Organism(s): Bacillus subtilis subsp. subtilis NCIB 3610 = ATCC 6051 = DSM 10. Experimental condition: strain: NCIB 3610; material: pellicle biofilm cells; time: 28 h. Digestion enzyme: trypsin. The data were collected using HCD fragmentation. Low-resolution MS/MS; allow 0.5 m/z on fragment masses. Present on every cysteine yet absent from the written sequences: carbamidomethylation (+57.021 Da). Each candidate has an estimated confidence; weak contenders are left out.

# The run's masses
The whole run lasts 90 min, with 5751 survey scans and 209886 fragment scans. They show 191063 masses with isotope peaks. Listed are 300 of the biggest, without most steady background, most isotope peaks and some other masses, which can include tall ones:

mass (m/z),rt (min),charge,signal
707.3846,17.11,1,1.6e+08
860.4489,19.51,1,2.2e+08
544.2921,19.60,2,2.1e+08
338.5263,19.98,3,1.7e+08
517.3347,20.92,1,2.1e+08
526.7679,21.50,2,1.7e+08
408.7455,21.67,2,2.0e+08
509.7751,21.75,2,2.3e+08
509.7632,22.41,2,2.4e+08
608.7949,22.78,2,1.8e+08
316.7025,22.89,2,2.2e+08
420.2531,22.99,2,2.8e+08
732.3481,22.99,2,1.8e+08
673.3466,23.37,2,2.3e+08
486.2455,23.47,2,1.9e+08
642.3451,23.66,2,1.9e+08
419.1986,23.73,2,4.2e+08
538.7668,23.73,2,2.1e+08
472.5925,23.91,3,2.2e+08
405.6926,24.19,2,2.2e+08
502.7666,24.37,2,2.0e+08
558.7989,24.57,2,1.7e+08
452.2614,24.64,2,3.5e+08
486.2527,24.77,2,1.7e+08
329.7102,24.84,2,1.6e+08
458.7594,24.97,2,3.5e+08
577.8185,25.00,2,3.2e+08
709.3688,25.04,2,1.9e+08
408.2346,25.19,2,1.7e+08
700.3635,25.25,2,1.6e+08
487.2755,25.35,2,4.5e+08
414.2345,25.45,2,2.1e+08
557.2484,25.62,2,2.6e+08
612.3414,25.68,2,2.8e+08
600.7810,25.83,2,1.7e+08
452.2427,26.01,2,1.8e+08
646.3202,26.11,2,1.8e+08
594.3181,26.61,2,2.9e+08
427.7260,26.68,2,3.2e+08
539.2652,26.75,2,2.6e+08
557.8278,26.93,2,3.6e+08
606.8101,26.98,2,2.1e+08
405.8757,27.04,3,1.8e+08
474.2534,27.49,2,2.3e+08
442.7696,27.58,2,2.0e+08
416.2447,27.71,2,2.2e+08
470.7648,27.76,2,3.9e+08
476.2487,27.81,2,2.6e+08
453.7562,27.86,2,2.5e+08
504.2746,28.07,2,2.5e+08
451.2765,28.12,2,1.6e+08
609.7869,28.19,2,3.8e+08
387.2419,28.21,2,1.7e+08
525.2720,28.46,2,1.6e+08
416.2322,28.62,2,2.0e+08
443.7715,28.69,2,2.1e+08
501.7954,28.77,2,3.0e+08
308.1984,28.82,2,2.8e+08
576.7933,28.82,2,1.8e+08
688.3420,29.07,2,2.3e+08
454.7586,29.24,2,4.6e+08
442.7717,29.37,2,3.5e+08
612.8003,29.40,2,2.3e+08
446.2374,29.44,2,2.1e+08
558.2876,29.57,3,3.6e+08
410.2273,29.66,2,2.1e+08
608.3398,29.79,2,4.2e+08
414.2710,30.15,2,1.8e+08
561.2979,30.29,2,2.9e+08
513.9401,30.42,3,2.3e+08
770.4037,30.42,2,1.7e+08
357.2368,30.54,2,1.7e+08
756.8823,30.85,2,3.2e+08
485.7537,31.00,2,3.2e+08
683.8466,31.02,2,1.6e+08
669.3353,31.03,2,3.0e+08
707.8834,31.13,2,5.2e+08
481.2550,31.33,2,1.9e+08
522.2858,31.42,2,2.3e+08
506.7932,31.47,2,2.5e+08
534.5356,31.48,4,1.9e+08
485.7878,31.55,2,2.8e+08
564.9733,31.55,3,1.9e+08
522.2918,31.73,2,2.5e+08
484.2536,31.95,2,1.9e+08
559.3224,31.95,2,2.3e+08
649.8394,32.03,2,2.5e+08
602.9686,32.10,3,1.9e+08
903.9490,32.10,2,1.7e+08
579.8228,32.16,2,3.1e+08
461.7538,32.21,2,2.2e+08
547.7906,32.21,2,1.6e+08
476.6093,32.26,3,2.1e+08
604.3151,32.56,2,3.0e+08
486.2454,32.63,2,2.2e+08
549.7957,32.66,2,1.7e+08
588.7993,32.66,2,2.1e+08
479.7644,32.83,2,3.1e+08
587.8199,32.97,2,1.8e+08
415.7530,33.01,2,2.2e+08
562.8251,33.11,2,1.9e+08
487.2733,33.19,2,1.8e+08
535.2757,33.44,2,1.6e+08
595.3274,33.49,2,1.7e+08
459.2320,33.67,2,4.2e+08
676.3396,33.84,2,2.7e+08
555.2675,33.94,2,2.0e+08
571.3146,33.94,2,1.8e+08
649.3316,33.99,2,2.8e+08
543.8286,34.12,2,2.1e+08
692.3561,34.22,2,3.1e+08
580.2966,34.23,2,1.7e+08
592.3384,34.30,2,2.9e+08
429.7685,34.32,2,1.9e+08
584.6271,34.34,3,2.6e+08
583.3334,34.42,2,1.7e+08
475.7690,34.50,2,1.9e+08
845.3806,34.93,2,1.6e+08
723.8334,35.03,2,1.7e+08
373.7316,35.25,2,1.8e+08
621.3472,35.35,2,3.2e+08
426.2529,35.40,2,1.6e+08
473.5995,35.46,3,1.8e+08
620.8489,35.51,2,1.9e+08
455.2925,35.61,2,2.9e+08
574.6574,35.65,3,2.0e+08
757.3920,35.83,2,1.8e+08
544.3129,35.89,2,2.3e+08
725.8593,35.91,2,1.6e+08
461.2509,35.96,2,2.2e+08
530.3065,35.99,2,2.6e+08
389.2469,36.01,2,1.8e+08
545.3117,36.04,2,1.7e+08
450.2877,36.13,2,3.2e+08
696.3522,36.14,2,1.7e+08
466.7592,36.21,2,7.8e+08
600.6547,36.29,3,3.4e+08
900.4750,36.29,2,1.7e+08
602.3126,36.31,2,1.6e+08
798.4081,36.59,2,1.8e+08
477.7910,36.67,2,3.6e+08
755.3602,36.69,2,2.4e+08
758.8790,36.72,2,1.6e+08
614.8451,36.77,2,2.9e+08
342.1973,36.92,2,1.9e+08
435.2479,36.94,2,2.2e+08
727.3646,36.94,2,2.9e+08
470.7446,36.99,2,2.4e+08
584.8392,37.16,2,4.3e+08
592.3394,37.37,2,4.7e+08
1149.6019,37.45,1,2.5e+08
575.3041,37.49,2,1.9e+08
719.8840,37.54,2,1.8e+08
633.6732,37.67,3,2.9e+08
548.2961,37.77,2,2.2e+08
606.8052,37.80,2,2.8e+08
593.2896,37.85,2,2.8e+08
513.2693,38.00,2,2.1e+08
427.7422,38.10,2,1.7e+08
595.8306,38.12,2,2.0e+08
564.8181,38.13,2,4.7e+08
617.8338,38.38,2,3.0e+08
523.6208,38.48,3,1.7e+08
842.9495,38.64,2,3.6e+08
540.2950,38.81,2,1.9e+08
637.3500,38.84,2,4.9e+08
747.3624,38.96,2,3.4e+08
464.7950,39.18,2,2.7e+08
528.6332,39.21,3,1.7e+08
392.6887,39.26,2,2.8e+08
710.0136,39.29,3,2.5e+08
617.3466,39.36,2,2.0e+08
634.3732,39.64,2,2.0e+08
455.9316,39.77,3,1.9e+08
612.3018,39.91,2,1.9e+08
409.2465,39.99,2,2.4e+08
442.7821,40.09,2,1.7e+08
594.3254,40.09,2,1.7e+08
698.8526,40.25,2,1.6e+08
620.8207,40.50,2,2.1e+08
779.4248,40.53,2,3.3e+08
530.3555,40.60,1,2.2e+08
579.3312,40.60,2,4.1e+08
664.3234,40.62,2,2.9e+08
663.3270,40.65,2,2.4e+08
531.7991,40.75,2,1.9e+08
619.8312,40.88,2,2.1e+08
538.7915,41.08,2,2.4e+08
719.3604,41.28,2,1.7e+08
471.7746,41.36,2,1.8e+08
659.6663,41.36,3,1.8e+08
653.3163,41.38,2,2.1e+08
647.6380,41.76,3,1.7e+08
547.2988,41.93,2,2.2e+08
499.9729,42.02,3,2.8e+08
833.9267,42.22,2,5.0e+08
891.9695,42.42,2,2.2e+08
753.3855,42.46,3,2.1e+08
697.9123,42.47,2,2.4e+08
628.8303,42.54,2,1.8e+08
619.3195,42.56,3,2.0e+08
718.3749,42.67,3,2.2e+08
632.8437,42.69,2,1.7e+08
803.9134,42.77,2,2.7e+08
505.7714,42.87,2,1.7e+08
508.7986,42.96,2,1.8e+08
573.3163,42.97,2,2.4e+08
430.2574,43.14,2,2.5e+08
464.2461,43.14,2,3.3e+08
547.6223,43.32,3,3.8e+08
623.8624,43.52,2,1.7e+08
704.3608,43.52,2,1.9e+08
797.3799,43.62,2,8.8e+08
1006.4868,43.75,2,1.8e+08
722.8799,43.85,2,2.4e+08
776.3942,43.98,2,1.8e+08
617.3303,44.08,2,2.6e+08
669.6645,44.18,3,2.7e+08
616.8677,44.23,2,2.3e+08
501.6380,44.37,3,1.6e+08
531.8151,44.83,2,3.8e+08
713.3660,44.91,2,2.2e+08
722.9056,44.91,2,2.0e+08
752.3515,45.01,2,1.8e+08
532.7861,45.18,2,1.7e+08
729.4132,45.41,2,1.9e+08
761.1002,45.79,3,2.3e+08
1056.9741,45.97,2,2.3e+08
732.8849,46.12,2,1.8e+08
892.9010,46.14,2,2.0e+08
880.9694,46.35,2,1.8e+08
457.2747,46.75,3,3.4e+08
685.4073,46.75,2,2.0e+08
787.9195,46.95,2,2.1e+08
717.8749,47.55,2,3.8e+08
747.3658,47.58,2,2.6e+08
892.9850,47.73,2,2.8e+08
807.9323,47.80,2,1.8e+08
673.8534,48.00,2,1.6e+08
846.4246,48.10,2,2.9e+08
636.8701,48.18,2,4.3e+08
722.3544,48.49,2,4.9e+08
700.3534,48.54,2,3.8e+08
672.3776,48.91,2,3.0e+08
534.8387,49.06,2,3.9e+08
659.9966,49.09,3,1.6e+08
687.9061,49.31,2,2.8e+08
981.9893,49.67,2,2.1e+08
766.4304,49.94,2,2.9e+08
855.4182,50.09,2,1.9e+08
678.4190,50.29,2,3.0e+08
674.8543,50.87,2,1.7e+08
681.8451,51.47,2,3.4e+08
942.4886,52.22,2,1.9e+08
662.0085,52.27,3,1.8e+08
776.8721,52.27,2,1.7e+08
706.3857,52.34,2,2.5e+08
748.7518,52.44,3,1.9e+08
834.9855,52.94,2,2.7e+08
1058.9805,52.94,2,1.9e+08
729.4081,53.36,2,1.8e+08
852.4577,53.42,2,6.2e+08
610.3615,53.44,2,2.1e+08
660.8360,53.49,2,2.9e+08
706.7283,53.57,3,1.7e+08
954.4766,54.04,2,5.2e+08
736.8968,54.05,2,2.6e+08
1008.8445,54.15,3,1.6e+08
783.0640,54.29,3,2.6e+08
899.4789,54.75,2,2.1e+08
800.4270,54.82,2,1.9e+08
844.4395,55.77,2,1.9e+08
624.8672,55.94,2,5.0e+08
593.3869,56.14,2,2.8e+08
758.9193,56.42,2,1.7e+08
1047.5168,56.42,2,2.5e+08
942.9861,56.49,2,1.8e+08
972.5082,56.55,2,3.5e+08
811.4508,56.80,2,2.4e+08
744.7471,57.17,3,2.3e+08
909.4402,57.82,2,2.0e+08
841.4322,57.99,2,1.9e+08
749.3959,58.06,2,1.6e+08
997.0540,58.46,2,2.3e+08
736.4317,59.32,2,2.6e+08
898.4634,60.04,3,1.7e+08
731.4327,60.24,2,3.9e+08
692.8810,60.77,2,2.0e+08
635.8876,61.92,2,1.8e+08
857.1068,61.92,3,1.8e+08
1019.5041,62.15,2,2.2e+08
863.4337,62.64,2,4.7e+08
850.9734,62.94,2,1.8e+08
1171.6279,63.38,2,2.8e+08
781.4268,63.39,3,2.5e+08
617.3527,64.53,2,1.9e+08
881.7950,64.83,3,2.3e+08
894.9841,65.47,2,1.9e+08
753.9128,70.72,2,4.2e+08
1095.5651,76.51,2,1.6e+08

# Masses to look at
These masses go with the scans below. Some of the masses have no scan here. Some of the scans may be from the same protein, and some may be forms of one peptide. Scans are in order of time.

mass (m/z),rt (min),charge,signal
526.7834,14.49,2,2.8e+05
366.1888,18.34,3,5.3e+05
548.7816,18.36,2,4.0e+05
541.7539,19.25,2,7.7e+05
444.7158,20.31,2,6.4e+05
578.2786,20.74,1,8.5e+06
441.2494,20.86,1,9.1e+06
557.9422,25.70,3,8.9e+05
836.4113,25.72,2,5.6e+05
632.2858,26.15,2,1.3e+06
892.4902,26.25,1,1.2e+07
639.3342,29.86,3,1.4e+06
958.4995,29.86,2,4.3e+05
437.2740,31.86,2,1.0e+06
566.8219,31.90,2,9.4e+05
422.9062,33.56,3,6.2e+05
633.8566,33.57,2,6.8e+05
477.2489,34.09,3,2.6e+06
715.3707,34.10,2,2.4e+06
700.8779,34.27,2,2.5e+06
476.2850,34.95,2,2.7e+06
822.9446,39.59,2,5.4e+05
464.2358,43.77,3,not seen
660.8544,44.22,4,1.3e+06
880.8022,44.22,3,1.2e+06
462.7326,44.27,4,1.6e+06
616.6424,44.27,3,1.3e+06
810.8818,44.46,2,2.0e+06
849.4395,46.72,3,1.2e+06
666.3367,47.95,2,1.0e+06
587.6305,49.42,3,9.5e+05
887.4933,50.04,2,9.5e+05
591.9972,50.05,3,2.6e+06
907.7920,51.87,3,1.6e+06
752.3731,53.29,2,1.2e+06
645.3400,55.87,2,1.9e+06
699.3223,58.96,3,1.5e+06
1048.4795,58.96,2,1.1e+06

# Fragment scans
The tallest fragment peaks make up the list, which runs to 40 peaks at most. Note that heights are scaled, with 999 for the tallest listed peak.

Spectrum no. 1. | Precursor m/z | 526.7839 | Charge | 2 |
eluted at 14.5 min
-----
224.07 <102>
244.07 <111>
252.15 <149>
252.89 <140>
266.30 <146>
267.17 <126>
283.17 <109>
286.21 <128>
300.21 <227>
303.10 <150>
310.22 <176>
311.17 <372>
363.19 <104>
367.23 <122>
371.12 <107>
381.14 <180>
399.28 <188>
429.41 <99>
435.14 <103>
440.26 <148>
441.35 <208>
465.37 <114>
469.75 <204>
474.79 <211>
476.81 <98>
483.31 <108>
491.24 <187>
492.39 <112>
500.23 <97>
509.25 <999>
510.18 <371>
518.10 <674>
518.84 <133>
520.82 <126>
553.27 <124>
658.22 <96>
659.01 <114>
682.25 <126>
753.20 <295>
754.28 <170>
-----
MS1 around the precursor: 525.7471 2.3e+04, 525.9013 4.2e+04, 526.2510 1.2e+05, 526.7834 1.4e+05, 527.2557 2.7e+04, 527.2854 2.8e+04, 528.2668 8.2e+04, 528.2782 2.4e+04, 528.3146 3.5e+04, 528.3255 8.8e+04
What it could be:
- NGQAELHKR | secure
Source protein: Polyketide synthase PksL (pksL, Q05470)
Fragment assignments: 303.10 y2 | 440.26 y3 | 553.27 y4 | 682.25 y5 | 753.20 y6 | 441.35 y7++ | 469.75 y8++ | 300.21 b3 | 371.12 b4 | 500.23 b5 | 518.10 p-H2O++ | 754.28 y6 isotope

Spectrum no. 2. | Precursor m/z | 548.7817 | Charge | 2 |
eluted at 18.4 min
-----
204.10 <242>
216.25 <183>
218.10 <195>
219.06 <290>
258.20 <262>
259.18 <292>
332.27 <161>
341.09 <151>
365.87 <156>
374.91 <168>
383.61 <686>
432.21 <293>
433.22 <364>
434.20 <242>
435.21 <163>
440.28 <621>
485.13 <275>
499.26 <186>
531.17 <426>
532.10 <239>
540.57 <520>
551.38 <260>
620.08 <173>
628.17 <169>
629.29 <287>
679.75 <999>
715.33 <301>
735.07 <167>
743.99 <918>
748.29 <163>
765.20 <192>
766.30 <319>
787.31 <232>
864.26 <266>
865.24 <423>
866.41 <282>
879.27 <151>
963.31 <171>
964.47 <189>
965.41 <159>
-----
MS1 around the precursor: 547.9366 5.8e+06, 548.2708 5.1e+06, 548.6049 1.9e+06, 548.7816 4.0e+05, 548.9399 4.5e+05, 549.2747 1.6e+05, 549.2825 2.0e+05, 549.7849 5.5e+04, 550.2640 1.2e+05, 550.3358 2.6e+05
What it could be:
- AFLHETGHGK | secure
Source protein: Polyketide synthase PksL (pksL, Q05470)
Fragment assignments: 204.10 y2 | 341.09 y3 | 499.26 y5 | 628.17 y6 | 765.20 y7 | 383.61 y7++ | 219.06 b2 | 332.27 b3 | 748.29 y7-NH3 | 540.57 p-NH3++

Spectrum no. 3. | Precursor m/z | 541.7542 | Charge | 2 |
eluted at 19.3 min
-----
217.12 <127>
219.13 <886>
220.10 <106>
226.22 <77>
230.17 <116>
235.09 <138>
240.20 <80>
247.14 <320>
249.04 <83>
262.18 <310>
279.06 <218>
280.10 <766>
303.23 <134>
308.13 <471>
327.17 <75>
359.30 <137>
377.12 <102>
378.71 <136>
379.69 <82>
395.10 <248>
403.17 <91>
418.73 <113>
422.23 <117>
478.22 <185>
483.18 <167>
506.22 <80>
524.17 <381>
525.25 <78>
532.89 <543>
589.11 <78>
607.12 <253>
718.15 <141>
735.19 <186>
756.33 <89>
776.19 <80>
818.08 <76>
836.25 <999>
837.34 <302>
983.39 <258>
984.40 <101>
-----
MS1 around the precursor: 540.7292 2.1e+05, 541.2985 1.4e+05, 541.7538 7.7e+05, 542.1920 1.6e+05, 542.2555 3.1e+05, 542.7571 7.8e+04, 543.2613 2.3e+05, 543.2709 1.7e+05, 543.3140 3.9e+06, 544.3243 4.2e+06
What it could be:
- VFTQETDDK | secure
Source protein: Polyketide synthase PksL (pksL, Q05470)
Fragment assignments: 262.18 y2 | 377.12 y3 | 478.22 y4 | 607.12 y5 | 735.19 y6 | 836.25 y7 | 418.73 y7++ | 983.39 y8 | 247.14 b2 | 589.11 y5-H2O | 818.08 y7-H2O | 219.13 a2 | 359.30 y6-H2O++ or y3-H2O | 532.89 p-H2O++ | 837.34 y7 isotope | 984.40 y8 isotope

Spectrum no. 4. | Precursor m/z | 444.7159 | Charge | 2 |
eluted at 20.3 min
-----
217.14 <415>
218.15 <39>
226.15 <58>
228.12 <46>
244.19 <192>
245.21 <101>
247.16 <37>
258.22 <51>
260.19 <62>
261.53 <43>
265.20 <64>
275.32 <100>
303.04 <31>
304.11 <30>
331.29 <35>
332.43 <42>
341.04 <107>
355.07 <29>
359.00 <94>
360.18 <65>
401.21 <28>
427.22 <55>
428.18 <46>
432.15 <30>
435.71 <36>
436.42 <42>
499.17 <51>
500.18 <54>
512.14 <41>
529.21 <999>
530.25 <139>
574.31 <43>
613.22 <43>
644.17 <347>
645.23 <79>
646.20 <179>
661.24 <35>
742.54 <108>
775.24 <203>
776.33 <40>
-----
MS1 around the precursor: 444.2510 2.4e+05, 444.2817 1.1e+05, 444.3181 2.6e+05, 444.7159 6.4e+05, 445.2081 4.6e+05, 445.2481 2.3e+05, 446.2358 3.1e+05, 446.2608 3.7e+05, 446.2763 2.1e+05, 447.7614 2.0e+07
What it could be:
- LMDPQER | favoured
- IMDPQER | outside chance
Source protein: Polyketide synthase PksL (pksL, Q05470)
Fragment assignments, assuming the first: 432.15 y3 | 529.21 y4 | 644.17 y5 | 775.24 y6 | 512.14 y4-NH3 | 217.14 a2 | 530.25 y4 isotope | 645.23 y5 isotope | 776.33 y6 isotope

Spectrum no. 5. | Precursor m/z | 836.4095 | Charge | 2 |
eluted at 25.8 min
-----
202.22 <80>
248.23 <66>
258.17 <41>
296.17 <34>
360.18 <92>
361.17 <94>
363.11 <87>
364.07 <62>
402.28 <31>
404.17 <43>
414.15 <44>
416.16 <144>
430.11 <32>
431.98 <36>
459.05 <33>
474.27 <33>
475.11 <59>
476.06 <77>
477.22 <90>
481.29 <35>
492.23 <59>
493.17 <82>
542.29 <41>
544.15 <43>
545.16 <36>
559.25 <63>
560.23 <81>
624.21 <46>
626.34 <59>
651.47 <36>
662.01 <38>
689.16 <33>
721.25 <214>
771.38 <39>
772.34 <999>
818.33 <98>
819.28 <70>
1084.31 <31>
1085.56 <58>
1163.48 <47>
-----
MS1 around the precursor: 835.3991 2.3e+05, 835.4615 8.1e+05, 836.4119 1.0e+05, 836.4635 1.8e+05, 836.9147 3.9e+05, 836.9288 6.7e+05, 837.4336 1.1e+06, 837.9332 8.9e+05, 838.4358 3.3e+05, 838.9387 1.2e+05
What it could be:
- SNIGHCESAAGIAGVTK | probable
Source protein: Polyketide synthase PksL (pksL, Q05470)
Fragment assignments: 248.23 y2 | 404.17 y4 | 475.11 y5 | 1163.48 y12 | 202.22 b2 | 1084.31 b11 | 493.17 y11-H2O++ | 492.23 b5-NH3 | 481.29 a5

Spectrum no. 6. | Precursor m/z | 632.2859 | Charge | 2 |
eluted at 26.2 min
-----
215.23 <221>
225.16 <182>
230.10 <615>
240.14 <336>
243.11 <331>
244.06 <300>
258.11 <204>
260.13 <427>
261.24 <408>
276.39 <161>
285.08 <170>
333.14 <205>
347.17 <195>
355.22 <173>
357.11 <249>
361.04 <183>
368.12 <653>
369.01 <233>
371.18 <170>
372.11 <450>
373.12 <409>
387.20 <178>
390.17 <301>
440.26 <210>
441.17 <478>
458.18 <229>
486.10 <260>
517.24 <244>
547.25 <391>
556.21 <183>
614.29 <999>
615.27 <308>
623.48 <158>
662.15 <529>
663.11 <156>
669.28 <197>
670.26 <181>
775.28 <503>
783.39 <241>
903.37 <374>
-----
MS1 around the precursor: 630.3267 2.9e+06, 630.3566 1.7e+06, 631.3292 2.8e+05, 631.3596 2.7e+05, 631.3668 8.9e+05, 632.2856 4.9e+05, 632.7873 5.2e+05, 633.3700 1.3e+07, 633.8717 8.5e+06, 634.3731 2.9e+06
What it could be:
- DGGMQIDAETAR | secure
Source protein: Polyketide synthase PksL (pksL, Q05470)
Fragment assignments: 347.17 y3 | 547.25 y5 | 662.15 y6 | 775.28 y7 | 903.37 y8 | 230.10 b3 | 361.04 b4 | 458.18 y4-H2O | 333.14 a4 | 623.48 p-H2O++ | 663.11 y6 isotope

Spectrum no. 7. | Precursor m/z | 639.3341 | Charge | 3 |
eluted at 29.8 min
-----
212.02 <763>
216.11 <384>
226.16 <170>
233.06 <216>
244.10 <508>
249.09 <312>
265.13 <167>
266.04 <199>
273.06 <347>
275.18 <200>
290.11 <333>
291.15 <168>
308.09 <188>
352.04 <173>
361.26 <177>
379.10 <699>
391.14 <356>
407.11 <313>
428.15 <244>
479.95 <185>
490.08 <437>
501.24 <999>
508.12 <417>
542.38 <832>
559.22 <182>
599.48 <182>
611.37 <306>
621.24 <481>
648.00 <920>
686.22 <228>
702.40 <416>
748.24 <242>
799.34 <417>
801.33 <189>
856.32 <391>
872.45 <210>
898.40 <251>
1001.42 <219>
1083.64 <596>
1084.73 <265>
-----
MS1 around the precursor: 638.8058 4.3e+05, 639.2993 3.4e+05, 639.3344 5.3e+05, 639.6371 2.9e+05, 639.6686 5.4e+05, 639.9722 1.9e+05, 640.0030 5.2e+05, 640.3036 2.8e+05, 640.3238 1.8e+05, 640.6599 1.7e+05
What it could be:
- TNGYSVPNPNAQADVIKK | secure
Source protein: Polyketide synthase PksL (pksL, Q05470)
Fragment assignments: 275.18 y2 | 801.33 y7 | 872.45 y8 | 1083.64 y10 | 542.38 y10++ | 599.48 y11++ | 648.00 y12++ | 216.11 b2 | 273.06 b3 | 1084.73 y10 isotope

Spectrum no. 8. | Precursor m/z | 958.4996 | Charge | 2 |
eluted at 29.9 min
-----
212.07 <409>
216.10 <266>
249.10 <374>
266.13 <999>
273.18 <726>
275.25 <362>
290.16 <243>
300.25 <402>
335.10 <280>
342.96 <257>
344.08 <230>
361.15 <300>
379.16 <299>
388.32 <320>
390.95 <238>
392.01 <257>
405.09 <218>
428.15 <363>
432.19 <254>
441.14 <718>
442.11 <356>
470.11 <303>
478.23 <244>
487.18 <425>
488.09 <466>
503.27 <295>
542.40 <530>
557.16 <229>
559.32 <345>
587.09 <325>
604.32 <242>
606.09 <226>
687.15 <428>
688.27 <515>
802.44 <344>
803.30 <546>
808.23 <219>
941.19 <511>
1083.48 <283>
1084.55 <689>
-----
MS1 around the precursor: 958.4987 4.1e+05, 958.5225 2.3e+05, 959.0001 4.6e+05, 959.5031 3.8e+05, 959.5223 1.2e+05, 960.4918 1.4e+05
The same neutral mass as scan 7, at another charge and at about the same time. Shared peaks include that scan's b2, b3, y2, y10 and y10++.
What it could be:
- TNGYSVPNPNAQADVIKK | probable
Source protein: Polyketide synthase PksL (pksL, Q05470)
Fragment assignments: 275.25 y2 | 388.32 y3 | 487.18 y4 | 1083.48 y10 | 542.40 y10++ | 216.10 b2 | 273.18 b3 | 604.32 b6-H2O

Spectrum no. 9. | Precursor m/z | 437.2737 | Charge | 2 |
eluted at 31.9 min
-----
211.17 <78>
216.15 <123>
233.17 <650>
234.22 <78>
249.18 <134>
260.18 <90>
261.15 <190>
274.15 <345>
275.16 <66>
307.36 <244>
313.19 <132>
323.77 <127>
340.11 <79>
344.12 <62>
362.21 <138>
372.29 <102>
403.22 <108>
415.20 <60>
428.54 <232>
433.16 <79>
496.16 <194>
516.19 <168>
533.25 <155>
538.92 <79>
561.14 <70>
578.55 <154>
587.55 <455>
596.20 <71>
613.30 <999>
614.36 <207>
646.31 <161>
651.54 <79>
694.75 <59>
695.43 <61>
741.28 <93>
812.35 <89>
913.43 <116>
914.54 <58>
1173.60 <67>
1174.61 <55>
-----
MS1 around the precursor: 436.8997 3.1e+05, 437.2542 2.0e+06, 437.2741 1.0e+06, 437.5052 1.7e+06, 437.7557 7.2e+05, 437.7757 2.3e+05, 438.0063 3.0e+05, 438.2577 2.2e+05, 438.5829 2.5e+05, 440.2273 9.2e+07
What it could be:
- QVLSSVIK | secure
Source protein: Polyketide synthase PksL (pksL, Q05470)
Fragment assignments: 260.18 y2 | 533.25 y5 | 646.31 y6 | 323.77 y6++ | 516.19 y5-NH3 | 211.17 b2-NH3 | 596.20 b6-H2O | 313.19 a3 | 428.54 p-H2O++

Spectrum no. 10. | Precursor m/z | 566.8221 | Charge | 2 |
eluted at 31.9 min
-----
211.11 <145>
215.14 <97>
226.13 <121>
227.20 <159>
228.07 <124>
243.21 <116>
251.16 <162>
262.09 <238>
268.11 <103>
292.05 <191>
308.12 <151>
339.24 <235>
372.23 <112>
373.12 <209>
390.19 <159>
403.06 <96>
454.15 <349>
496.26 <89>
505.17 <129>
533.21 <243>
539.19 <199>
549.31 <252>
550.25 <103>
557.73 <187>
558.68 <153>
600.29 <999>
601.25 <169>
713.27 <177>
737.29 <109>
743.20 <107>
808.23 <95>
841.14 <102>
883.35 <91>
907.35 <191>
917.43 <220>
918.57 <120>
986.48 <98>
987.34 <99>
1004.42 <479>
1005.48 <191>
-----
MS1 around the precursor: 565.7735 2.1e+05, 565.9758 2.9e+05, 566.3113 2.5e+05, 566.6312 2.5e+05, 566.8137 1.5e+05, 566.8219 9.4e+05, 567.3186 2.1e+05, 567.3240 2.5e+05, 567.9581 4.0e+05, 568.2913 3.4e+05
What it could be:
- KSGFLPLQDK | secure
Source protein: Polyketide synthase PksL (pksL, Q05470)
Fragment assignments: 262.09 y2 | 390.19 y3 | 600.29 y5 | 713.27 y6 | 917.43 y8 | 1004.42 y9 | 533.21 b5 | 986.48 b9 | 373.12 y3-NH3 | 403.06 b4-NH3 | 557.73 p-H2O++ | 601.25 y5 isotope | 918.57 y8 isotope | 1005.48 y9 isotope

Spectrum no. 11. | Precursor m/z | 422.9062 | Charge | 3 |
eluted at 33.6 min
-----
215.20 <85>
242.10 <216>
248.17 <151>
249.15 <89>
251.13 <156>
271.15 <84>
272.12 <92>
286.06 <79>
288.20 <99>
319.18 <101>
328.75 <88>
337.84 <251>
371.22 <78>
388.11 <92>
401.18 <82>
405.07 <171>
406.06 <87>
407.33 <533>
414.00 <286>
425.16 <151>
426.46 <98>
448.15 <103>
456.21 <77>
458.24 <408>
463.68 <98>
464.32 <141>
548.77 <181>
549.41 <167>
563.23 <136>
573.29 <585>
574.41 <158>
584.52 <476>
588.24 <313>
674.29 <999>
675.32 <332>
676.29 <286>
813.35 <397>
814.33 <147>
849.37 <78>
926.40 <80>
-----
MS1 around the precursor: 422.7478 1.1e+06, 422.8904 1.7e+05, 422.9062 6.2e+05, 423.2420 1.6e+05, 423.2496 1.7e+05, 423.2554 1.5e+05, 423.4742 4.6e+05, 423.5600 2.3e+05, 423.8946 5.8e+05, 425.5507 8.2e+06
What it could be:
- VAGLIHLDEATK | secure
Source protein: Polyketide synthase PksL (pksL, Q05470)
Fragment assignments: 248.17 y2 | 319.18 y3 | 448.15 y4 | 563.23 y5 | 813.35 y7 | 407.33 y7++ | 926.40 y8 | 463.68 y8++ | 548.77 y10++ | 584.52 y11++ | 573.29 b6-H2O | 401.18 b8-H2O++ | 574.41 b6-H2O isotope | 814.33 y7 isotope

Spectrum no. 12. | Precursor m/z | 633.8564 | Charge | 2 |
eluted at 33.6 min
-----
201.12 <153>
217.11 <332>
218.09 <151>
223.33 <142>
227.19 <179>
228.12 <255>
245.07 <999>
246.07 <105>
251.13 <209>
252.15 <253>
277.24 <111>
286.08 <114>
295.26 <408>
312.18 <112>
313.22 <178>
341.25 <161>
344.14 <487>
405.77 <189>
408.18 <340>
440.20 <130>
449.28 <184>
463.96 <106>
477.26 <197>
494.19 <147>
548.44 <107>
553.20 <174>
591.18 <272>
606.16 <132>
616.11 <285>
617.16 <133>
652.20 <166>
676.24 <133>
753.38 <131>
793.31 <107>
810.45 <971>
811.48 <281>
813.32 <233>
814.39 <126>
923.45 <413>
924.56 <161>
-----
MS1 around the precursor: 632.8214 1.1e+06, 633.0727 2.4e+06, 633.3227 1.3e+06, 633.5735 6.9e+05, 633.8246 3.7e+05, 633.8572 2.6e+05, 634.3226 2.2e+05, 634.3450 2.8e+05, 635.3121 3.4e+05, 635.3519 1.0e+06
What it could be:
- VAGLIHLDEATK | probable
Source protein: Polyketide synthase PksL (pksL, Q05470)
Fragment assignments: 676.24 y6 | 813.32 y7 | 463.96 y8++ | 228.12 b3 | 341.25 b4 | 591.18 b6 | 313.22 a4 | 814.39 y7 isotope

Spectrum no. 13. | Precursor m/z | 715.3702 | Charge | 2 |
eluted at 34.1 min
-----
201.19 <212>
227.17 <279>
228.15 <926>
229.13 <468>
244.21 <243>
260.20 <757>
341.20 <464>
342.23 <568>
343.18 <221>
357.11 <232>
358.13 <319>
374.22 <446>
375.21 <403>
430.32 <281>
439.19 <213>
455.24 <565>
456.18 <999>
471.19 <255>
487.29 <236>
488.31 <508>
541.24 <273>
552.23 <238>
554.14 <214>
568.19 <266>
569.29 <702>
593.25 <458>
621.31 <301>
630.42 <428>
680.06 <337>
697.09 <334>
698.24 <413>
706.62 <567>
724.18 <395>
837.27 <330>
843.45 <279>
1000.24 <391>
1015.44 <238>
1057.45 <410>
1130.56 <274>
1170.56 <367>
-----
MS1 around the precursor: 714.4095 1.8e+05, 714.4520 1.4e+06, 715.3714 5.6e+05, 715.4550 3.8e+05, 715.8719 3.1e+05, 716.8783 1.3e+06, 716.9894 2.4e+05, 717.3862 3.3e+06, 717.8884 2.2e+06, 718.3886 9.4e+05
What it could be:
- AVEDGDHIYGIIK | secure
Source protein: Polyketide synthase PksL (pksL, Q05470)
Fragment assignments: 260.20 y2 | 430.32 y4 | 593.25 y5 | 843.45 y7 | 1015.44 y9 | 1130.56 y10 | 630.42 y11++ | 680.06 y12++ | 724.18 b7 | 837.27 b8 | 1000.24 b9 | 1057.45 b10 | 1170.56 b11 | 569.29 b6-H2O

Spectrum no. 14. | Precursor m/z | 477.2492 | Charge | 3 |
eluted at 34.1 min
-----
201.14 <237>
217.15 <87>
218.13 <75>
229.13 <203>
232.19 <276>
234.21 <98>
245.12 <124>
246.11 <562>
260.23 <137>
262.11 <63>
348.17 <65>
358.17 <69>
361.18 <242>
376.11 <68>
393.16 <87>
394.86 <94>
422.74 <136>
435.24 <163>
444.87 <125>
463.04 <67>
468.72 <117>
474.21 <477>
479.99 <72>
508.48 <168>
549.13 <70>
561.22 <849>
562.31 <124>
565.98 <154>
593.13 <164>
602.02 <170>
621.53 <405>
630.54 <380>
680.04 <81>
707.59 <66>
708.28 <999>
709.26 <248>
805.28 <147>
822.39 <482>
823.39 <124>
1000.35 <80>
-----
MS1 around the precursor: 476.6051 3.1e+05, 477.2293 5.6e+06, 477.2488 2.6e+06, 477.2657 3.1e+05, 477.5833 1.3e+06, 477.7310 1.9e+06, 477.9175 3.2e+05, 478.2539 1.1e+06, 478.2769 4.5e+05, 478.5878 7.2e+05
Same neutral mass as scan 13, in a different charge state and at about the same time. Recurring here: scan 13's b9, y2, y5, y11++ and y12++.
What it could be:
- AVEDGDHIYGIIK | secure
Source protein: Polyketide synthase PksL (pksL, Q05470)
Fragment assignments: 260.23 y2 | 593.13 y5 | 422.74 y7++ | 479.99 y8++ | 508.48 y9++ | 565.98 y10++ | 630.54 y11++ | 680.04 y12++ | 1000.35 b9 | 621.53 y11-H2O++

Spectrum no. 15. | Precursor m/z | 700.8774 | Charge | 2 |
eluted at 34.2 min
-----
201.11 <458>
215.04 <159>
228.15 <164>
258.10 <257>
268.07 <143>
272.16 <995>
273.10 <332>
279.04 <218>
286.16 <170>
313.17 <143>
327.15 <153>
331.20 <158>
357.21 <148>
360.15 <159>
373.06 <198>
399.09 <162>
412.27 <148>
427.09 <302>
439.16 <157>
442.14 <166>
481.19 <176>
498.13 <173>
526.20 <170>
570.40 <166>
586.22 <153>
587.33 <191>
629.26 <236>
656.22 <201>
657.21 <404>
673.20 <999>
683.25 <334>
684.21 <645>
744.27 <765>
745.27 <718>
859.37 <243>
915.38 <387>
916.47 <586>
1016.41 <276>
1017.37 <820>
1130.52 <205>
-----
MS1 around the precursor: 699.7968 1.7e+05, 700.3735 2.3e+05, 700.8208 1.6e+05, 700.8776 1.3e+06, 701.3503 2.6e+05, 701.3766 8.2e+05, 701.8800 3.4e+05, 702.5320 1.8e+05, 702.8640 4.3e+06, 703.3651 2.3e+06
What it could be:
- SLALTGNPSSIANR | probable
Source protein: Polyketide synthase PksL (pksL, Q05470)
Fragment assignments: 360.15 y3 | 744.27 y7 | 915.38 y9 | 1016.41 y10 | 201.11 b2 | 272.16 b3 | 657.21 b7 | 357.21 a4 | 629.26 y6-H2O or a7

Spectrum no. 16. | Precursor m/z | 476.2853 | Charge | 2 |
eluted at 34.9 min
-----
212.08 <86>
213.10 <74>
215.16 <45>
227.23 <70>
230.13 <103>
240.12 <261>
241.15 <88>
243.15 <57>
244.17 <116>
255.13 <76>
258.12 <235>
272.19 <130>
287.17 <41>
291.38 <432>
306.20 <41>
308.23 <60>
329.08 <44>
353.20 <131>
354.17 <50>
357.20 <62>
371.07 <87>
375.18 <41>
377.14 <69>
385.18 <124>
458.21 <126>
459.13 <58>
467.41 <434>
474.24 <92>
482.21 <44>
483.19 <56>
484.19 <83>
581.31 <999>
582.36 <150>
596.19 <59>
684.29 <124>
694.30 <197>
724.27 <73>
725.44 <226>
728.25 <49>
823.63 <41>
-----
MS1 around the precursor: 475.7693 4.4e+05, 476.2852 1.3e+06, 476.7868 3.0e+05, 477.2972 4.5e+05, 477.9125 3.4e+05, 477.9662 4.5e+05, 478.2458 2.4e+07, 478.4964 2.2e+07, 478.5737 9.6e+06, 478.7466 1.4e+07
What it could be:
- QEIPVIPR | secure
Source protein: Polyketide synthase PksL (pksL, Q05470)
Fragment assignments: 272.19 y2 | 385.18 y3 | 484.19 y4 | 581.31 y5 | 291.38 y5++ | 694.30 y6 | 823.63 y7 | 258.12 b2 | 371.07 b3 | 255.13 y2-NH3 | 240.12 b2-H2O | 353.20 b3-H2O | 230.13 a2 | 467.41 p-H2O++ | 582.36 y5 isotope

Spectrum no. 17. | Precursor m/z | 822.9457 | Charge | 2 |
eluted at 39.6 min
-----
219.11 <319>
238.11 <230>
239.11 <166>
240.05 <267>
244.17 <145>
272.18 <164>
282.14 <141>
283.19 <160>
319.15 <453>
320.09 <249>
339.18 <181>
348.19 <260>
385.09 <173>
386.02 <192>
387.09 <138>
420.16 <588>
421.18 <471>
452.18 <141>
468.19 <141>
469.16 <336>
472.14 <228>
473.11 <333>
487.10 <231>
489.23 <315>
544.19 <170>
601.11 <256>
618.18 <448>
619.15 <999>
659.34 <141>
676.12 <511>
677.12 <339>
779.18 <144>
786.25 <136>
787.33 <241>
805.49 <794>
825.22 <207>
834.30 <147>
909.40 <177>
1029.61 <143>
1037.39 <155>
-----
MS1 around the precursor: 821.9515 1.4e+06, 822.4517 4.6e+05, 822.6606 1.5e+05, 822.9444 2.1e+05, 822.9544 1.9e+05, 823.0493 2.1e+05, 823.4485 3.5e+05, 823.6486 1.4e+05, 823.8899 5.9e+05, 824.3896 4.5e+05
What it could be:
- EKETEEIAIIGISGR | uncertain
Source protein: Polyketide synthase PksL (pksL, Q05470), if the peptide is right
Fragment assignments: 319.15 y3 | 489.23 y5 | 786.25 y8 | 240.05 b2-H2O

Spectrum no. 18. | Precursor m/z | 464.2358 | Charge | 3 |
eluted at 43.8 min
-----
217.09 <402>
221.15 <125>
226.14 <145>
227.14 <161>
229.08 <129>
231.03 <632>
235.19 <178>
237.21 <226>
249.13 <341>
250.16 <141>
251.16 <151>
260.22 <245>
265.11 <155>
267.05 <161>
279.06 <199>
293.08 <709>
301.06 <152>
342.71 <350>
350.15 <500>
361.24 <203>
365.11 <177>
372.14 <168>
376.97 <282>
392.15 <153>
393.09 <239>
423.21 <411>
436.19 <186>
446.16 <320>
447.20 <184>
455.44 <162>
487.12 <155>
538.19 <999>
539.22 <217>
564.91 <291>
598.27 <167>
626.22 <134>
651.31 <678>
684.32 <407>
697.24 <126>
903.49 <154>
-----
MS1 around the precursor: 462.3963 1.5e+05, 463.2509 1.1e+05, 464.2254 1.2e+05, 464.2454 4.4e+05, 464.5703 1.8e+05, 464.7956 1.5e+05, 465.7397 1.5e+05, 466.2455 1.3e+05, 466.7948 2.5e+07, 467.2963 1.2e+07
What it could be:
- FDPQFFHISPR | uncertain
Source protein: Polyketide synthase PksL (pksL, Q05470), if the peptide is right
Fragment assignments: 903.49 y7 | 564.91 y9++ | 392.15 b6++ | 235.19 a2

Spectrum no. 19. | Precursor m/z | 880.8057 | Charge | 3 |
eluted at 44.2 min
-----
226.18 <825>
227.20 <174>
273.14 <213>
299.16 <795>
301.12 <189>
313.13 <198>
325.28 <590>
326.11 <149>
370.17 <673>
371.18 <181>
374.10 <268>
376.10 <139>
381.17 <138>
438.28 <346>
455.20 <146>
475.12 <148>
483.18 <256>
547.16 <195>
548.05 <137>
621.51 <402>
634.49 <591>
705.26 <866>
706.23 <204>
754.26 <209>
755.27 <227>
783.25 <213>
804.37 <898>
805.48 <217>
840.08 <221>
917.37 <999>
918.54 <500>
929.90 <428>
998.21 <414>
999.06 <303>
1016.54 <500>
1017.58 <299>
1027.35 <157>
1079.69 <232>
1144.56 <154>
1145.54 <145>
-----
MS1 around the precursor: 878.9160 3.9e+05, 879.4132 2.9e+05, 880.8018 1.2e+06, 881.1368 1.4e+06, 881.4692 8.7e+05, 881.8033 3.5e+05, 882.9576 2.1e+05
What it could be:
- GIQALYHGWTSGKPQVLVASGVTDR | secure
Source protein: Polyketide synthase PksL (pksL, Q05470)
Fragment assignments: 547.16 y5 | 634.49 y6 | 705.26 y7 | 804.37 y8 | 917.37 y9 | 1016.54 y10 | 1144.56 y11 | 621.51 y12++ | 929.90 y18++ | 998.21 y19++ | 1079.69 y20++ | 299.16 b3 | 370.17 b4 | 483.18 b5 | 783.25 b7 | 273.14 y2-NH3 | 374.10 y3-NH3 | 455.20 a5 | 755.27 a7 | 371.18 b4 isotope | 706.23 y7 isotope | 805.48 y8 isotope | 918.54 y9 isotope | 1017.58 y10 isotope

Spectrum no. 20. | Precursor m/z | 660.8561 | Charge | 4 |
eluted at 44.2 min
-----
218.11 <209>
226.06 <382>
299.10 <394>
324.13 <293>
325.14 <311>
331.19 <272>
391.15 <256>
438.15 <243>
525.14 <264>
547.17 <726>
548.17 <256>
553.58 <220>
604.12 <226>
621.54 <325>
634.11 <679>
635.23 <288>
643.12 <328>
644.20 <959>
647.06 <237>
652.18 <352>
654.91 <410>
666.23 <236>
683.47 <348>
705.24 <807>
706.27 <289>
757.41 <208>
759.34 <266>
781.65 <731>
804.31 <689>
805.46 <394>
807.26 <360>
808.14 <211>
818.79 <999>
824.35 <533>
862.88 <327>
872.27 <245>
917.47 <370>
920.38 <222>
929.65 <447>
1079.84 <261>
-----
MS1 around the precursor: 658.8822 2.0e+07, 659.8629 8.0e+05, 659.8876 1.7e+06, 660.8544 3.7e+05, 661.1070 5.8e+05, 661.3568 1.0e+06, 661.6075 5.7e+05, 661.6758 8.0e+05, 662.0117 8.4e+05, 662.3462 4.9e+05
Same neutral mass as scan 19, in a different charge state and at about the same time. Recurring here: that scan's y5, y6, y7, y8, y9, y12++, y18++ and y20++.
What it could be:
- GIQALYHGWTSGKPQVLVASGVTDR | secure
Source protein: Polyketide synthase PksL (pksL, Q05470)
Fragment assignments: 391.15 y3 | 547.17 y5 | 634.11 y6 | 705.24 y7 | 804.31 y8 | 917.47 y9 | 621.54 y12++ | 757.41 y15++ | 929.65 y18++ | 1079.84 y20++ | 781.65 y22+++ | 824.35 y23+++ | 299.10 b3 | 862.88 b16++ | 920.38 y18-H2O++ | 548.17 y5 isotope | 635.23 y6 isotope | 706.27 y7 isotope | 805.46 y8 isotope

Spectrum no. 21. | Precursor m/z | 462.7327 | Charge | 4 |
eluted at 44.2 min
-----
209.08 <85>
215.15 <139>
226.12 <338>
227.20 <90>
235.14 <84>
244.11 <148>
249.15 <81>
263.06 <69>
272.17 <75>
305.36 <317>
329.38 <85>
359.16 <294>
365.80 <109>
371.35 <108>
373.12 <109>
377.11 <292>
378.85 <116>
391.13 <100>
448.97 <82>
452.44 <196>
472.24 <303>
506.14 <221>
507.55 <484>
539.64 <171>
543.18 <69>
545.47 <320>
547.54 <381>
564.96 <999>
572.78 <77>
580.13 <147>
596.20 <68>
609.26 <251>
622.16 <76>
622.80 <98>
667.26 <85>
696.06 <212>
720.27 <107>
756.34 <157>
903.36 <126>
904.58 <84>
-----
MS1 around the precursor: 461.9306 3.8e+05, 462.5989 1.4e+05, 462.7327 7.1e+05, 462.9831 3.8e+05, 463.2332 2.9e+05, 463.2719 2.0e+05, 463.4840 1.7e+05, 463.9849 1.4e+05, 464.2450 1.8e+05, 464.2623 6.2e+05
What it could be:
- DVDKFDPQFFHISPR | secure
Source protein: Polyketide synthase PksL (pksL, Q05470)
Fragment assignments: 272.17 y2 | 359.16 y3 | 472.24 y4 | 609.26 y5 | 305.36 y5++ | 756.34 y6 | 378.85 y6++ | 903.36 y7 | 452.44 y7++ | 564.96 y9++ | 377.11 y9+++ | 622.80 y10++ | 696.06 y11++ | 545.47 y13+++ | 215.15 b2 | 720.27 b6

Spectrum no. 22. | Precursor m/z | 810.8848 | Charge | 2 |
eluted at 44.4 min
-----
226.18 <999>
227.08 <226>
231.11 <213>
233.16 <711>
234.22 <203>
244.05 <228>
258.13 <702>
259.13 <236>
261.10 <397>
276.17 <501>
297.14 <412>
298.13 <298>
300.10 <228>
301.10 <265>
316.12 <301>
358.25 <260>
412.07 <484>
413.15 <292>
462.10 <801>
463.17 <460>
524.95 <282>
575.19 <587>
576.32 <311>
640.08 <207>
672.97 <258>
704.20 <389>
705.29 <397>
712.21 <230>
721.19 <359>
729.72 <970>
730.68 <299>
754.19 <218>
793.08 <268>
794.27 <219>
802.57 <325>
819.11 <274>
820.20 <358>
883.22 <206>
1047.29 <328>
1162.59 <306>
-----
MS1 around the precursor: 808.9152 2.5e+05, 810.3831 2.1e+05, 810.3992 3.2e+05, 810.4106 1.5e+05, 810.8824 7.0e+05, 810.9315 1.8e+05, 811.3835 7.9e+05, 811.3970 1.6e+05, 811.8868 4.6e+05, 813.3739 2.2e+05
What it could be:
- YPQADNIDELWEK | secure
Source protein: Polyketide synthase PksL (pksL, Q05470)
Fragment assignments: 276.17 y2 | 462.10 y3 | 704.20 y5 | 819.11 y6 | 729.72 y12++ | 261.10 b2 | 244.05 b2-NH3 | 233.16 a2 | 575.19 y4 or b5

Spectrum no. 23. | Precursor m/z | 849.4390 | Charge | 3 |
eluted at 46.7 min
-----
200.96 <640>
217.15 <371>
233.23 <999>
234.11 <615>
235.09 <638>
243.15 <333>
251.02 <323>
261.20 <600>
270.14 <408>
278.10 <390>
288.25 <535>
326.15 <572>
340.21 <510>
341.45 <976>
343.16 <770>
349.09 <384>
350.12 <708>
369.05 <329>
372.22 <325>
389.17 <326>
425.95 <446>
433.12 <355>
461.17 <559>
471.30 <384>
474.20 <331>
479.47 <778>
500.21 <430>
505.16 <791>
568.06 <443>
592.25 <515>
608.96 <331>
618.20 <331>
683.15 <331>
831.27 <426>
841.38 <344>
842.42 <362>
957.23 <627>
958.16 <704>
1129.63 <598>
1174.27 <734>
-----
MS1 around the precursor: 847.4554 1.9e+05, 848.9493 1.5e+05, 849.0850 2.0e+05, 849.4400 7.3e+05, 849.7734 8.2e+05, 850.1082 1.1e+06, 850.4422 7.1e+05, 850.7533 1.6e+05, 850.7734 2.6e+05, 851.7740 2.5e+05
What it could be:
- TVSYIEAHGTGTSLGDPIEITGLSK | probable
Source protein: Polyketide synthase PksL (pksL, Q05470)
Fragment assignments: 505.16 y5 | 618.20 y6 | 957.23 y9 | 1129.63 y11 | 200.96 b2 | 958.16 b9

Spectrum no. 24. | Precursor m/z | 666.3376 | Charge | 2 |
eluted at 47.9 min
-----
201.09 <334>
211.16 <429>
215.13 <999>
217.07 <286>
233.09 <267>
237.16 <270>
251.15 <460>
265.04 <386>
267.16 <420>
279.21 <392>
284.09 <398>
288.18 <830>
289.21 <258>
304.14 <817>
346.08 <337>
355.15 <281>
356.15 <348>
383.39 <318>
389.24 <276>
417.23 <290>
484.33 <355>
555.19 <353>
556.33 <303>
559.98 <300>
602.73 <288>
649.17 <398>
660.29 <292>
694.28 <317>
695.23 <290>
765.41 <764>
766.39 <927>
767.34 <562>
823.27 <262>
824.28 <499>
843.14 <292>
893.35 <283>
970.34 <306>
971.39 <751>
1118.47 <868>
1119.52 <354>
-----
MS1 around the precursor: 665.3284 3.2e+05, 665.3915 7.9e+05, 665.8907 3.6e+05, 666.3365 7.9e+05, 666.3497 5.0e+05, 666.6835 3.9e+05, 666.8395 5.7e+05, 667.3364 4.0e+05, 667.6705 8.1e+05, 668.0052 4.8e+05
What it could be:
- TLFFEYQDIR | probable
Source protein: Polyketide synthase PksL (pksL, Q05470)
Fragment assignments: 288.18 y2 | 694.28 y5 | 823.27 y6 | 970.34 y7 | 215.13 b2

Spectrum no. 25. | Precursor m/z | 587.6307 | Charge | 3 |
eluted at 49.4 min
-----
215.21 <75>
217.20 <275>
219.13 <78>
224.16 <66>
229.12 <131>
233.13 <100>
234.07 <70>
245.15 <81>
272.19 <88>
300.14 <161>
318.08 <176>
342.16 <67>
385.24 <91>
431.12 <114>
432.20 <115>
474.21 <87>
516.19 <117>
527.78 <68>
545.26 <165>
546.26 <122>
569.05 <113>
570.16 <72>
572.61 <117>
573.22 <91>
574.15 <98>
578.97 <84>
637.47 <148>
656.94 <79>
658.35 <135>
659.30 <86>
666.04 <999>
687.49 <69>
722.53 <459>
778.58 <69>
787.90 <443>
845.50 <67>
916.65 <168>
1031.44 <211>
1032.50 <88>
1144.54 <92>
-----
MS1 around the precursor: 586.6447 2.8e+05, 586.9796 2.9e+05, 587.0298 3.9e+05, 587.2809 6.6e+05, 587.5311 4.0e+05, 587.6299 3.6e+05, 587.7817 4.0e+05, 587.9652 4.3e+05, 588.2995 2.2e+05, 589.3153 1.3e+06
What it could be:
- ADMIGEIDEEILREK | secure
Source protein: Polyketide synthase PksL (pksL, Q05470)
Fragment assignments: 432.20 y3 | 545.26 y4 | 658.35 y5 | 1031.44 y8 | 516.19 y8++ | 1144.54 y9 | 572.61 y9++ | 637.47 y10++ | 666.04 y11++ | 722.53 y12++ | 787.90 y13++ | 318.08 b3 | 431.12 b4 | 1032.50 y8 isotope

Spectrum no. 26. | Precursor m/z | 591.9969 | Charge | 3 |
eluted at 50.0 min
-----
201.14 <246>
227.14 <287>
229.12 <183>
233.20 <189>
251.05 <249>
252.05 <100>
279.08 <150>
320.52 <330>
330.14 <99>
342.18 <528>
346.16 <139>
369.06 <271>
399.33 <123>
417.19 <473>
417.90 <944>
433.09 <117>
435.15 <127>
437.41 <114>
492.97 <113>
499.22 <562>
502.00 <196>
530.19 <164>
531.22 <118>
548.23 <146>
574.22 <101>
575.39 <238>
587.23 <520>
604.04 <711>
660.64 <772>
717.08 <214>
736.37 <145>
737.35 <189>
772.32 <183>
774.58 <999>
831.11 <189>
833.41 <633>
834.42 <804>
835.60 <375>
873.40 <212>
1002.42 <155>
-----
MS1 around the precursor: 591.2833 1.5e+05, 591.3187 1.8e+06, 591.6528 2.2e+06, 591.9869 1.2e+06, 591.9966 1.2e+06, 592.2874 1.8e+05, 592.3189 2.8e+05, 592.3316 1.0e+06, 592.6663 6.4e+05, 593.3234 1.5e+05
What it could be:
- LLDILGFETGKPSVER | secure
Source protein: Polyketide synthase PksL (pksL, Q05470)
Fragment assignments: 587.23 y5 | 772.32 y7 | 873.40 y8 | 437.41 y8++ | 575.39 y10++ | 604.04 y11++ | 660.64 y12++ | 717.08 y13++ | 774.58 y14++ | 831.11 y15++ | 227.14 b2 | 342.18 b3 | 530.19 b10++ | 736.37 b14++ | 502.00 b9++ or y9++ | 1002.42 y9 or b9

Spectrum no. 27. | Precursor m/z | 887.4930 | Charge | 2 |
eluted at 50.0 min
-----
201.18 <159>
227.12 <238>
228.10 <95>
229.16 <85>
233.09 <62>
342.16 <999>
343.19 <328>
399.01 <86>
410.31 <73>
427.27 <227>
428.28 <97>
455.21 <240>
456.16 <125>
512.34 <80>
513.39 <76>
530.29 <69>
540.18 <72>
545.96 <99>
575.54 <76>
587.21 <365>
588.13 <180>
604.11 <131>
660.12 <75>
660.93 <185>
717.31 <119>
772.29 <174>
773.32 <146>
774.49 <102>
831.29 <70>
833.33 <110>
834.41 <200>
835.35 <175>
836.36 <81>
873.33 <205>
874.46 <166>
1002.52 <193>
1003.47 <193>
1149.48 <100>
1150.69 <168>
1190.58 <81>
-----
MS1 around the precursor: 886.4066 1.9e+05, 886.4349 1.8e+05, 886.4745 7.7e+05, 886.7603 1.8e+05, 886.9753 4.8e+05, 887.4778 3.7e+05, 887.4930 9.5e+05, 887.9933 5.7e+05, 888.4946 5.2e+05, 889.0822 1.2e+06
Same neutral mass as scan 26, at another charge and at about the same time. Recurring here: scan 26's b2, b3, y5, y8, y10++, y13++ and y15++.
What it could be:
- LLDILGFETGKPSVER | secure
Source protein: Polyketide synthase PksL (pksL, Q05470)
Fragment assignments: 587.21 y5 | 873.33 y8 | 1149.48 y10 | 575.54 y10++ | 660.12 y12++ | 717.31 y13++ | 831.29 y15++ | 227.12 b2 | 342.16 b3 | 455.21 b4 | 427.27 a4 | 540.18 a5 | 772.29 y7 or b7 | 1002.52 b9 or y9 | 588.13 y5 isotope

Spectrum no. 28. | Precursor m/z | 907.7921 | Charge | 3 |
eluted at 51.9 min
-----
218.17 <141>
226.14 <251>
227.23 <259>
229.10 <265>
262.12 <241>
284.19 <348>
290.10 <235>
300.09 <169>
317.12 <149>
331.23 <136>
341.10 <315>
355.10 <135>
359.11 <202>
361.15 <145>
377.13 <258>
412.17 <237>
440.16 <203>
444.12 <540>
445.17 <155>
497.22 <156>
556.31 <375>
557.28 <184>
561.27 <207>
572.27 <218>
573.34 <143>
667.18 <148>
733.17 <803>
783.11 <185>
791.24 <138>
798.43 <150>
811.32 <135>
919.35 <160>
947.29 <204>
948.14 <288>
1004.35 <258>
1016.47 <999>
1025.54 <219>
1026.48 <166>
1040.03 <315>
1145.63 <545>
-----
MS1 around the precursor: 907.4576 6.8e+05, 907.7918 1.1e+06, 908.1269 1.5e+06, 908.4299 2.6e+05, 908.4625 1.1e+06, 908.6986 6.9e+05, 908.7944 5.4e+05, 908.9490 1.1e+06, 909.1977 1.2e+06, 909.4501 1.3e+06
What it could be:
- CESFGQGGDGYVPGEGVGAVLLKPLSK | probable
Source protein: Polyketide synthase PksL (pksL, Q05470)
Fragment assignments: 444.12 y4 | 572.27 y5 | 798.43 y7 | 1025.54 y10 | 733.17 y15++ | 290.10 b2 | 377.13 b3 | 412.17 b8++ | 359.11 b3-H2O | 262.12 a2 | 445.17 y4 isotope | 1026.48 y10 isotope

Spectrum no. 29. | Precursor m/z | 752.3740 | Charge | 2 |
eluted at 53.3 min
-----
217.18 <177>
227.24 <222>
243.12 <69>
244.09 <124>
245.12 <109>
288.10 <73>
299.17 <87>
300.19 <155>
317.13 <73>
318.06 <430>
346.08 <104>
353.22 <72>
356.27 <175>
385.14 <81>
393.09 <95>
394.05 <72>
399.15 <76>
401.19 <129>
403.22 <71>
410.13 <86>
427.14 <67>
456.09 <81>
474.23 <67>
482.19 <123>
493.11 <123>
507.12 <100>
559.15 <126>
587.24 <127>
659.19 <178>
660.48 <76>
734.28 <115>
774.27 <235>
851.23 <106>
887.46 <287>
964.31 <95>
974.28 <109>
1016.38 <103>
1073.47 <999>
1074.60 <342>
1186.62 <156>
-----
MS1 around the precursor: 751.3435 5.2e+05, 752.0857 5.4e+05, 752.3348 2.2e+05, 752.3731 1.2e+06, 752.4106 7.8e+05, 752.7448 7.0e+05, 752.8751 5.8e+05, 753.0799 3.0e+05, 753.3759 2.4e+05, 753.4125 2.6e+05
Compared with scan 25, the neutral mass is about 257.14 Da lighter. Recurring here: scan 25's b3. Shifted by that mass: scan 25's y4 to 288.10 (y2 here), y5 to 401.19 (y3 here), y8 to 774.27 (y6 here), y9 to 887.46 (y7 here).
What it could be:
- ADMIGEIDEEILR | secure
Source protein: Polyketide synthase PksL (pksL, Q05470)
Fragment assignments: 288.10 y2 | 401.19 y3 | 659.19 y5 | 774.27 y6 | 887.46 y7 | 1016.38 y8 | 1073.47 y9 | 1186.62 y10 | 318.06 b3 | 974.28 b9 | 403.22 a4 | 1074.60 y9 isotope

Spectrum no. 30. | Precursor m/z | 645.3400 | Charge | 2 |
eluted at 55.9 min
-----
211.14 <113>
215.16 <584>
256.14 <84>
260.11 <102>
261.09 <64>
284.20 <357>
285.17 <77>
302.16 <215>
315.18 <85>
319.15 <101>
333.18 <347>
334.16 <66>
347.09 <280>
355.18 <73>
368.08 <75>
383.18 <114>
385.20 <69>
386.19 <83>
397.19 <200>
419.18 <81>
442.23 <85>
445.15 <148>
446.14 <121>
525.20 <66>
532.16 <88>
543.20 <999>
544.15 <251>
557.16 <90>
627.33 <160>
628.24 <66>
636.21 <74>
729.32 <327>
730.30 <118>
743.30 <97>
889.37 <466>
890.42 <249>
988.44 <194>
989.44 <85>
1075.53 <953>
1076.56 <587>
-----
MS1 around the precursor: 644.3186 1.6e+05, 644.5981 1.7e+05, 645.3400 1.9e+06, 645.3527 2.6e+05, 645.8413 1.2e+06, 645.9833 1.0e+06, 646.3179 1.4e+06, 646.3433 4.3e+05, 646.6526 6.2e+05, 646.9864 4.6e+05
What it could be:
- TLSVCWPLWK | secure
Source protein: Polyketide synthase PksL (pksL, Q05470)
Fragment assignments: 333.18 y2 | 543.20 y4 | 729.32 y5 | 889.37 y6 | 445.15 y6++ | 988.44 y7 | 1075.53 y8 | 215.16 b2 | 302.16 b3 | 315.18 y2-H2O | 525.20 y4-H2O | 284.20 b3-H2O | 383.18 b4-H2O | 636.21 p-H2O++ | 544.15 y4 isotope | 730.30 y5 isotope | 890.42 y6 isotope | 989.44 y7 isotope | 1076.56 y8 isotope

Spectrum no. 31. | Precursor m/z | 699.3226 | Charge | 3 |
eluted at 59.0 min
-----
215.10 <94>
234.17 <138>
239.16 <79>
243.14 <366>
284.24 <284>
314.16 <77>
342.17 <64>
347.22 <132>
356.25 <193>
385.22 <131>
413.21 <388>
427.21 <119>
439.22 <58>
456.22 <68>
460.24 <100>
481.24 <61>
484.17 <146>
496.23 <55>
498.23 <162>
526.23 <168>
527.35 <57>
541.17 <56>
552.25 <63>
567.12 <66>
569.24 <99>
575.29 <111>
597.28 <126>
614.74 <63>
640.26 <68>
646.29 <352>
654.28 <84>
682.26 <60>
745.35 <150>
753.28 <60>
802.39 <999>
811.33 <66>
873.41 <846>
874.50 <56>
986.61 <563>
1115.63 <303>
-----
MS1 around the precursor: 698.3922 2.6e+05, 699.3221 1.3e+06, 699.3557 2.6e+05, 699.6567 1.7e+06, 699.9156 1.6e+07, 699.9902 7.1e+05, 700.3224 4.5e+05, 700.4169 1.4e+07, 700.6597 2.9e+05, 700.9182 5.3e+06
What it could be:
- LFLQCVYETMEDAGYTR | probable
Source protein: Polyketide synthase PksL (pksL, Q05470)
Fragment assignments: 439.22 y3 | 496.23 y4 | 567.12 y5 | 284.24 y5++ | 682.26 y6 | 811.33 y7 | 243.14 b2-H2O | 356.25 b3-H2O | 484.17 b4-H2O

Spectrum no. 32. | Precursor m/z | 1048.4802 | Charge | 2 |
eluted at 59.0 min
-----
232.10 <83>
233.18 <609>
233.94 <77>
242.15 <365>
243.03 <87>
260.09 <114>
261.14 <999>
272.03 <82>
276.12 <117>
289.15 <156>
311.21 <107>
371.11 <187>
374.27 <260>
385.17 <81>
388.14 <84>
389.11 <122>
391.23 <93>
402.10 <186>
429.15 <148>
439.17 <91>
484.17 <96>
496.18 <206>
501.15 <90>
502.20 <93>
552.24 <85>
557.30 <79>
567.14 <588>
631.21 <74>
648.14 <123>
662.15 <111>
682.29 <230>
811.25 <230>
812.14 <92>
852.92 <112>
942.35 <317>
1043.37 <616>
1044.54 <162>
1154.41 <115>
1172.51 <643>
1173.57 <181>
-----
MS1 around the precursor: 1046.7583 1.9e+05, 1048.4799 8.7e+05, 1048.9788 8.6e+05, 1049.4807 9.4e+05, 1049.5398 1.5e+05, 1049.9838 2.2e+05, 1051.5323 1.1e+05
Same neutral mass as scan 31, at another charge and at about the same time. Recurring here: that scan's y3, y4, y5, y6 and y7.
What it could be:
- LFLQCVYETMEDAGYTR | secure
Source protein: Polyketide synthase PksL (pksL, Q05470)
Fragment assignments: 276.12 y2 | 439.17 y3 | 496.18 y4 | 567.14 y5 | 682.29 y6 | 811.25 y7 | 942.35 y8 | 1043.37 y9 | 1172.51 y10 | 261.14 b2 | 374.27 b3 | 502.20 b4 | 662.15 b5 | 852.92 y14-H2O++ | 484.17 b4-H2O | 233.18 a2 | 1154.41 b9 or y10-H2O | 812.14 y7 isotope | 1044.54 y9 isotope | 1173.57 y10 isotope

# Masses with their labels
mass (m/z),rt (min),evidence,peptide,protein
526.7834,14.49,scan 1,NGQAELHKR,pksL
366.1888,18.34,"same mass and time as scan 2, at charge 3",AFLHETGHGK,pksL
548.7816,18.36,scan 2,AFLHETGHGK,pksL
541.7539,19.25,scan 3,VFTQETDDK,pksL
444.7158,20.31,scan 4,LMDPQER (I or L uncertain),pksL
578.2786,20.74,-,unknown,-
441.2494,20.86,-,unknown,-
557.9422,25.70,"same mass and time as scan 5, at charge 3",SNIGHCESAAGIAGVTK,pksL
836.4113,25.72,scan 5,SNIGHCESAAGIAGVTK,pksL
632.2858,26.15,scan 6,DGGMQIDAETAR,pksL
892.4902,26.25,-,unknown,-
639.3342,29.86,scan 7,TNGYSVPNPNAQADVIKK,pksL
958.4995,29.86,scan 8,TNGYSVPNPNAQADVIKK,pksL
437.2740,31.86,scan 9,QVLSSVIK,pksL
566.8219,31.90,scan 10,KSGFLPLQDK,pksL
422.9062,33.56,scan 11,VAGLIHLDEATK,pksL
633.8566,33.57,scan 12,VAGLIHLDEATK,pksL
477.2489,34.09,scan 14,AVEDGDHIYGIIK,pksL
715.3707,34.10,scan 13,AVEDGDHIYGIIK,pksL
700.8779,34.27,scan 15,SLALTGNPSSIANR,pksL
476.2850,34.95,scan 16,QEIPVIPR,pksL
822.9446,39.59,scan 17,EKETEEIAIIGISGR (only a guess),"pksL, if the peptide is right"
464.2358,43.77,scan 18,FDPQFFHISPR (only a guess),"pksL, if the peptide is right"
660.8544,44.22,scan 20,GIQALYHGWTSGKPQVLVASGVTDR,pksL
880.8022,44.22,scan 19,GIQALYHGWTSGKPQVLVASGVTDR,pksL
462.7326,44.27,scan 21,DVDKFDPQFFHISPR,pksL
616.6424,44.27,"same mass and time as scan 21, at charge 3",DVDKFDPQFFHISPR,pksL
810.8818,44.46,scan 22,YPQADNIDELWEK,pksL
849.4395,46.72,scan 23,TVSYIEAHGTGTSLGDPIEITGLSK,pksL
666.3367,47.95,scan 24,TLFFEYQDIR,pksL
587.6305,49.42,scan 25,ADMIGEIDEEILREK,pksL
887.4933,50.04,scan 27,LLDILGFETGKPSVER,pksL
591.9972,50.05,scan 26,LLDILGFETGKPSVER,pksL
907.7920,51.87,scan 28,CESFGQGGDGYVPGEGVGAVLLKPLSK,pksL
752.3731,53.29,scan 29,ADMIGEIDEEILR,pksL
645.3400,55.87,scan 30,TLSVCWPLWK,pksL
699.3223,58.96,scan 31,LFLQCVYETMEDAGYTR,pksL
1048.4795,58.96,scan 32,LFLQCVYETMEDAGYTR,pksL

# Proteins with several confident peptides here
- Scans 1, 2, 3, 4, 5, 6, 7, 8, 9, 10, 11, 12, 13, 14, 15, 16, 19, 20, 21, 22, 23, 24, 25, 26, 27, 28, 29, 30, 31 and 32: 24 peptides of Polyketide synthase PksL (pksL, Q05470). These scans cover residues 1633-1644, 1684-1692, 1696-1717, 1733-1757, 1760-1769, 1787-1801, 1808-1815, 1854-1863, 1877-1892, 1899-1916, 1938-1950, 1992-2006, 2010-2033, 2072-2085, 2154-2193, 2203-2220, 2231-2264 and 2274-2290 of its 4538 residues. Scans 17 and 18 may belong here too.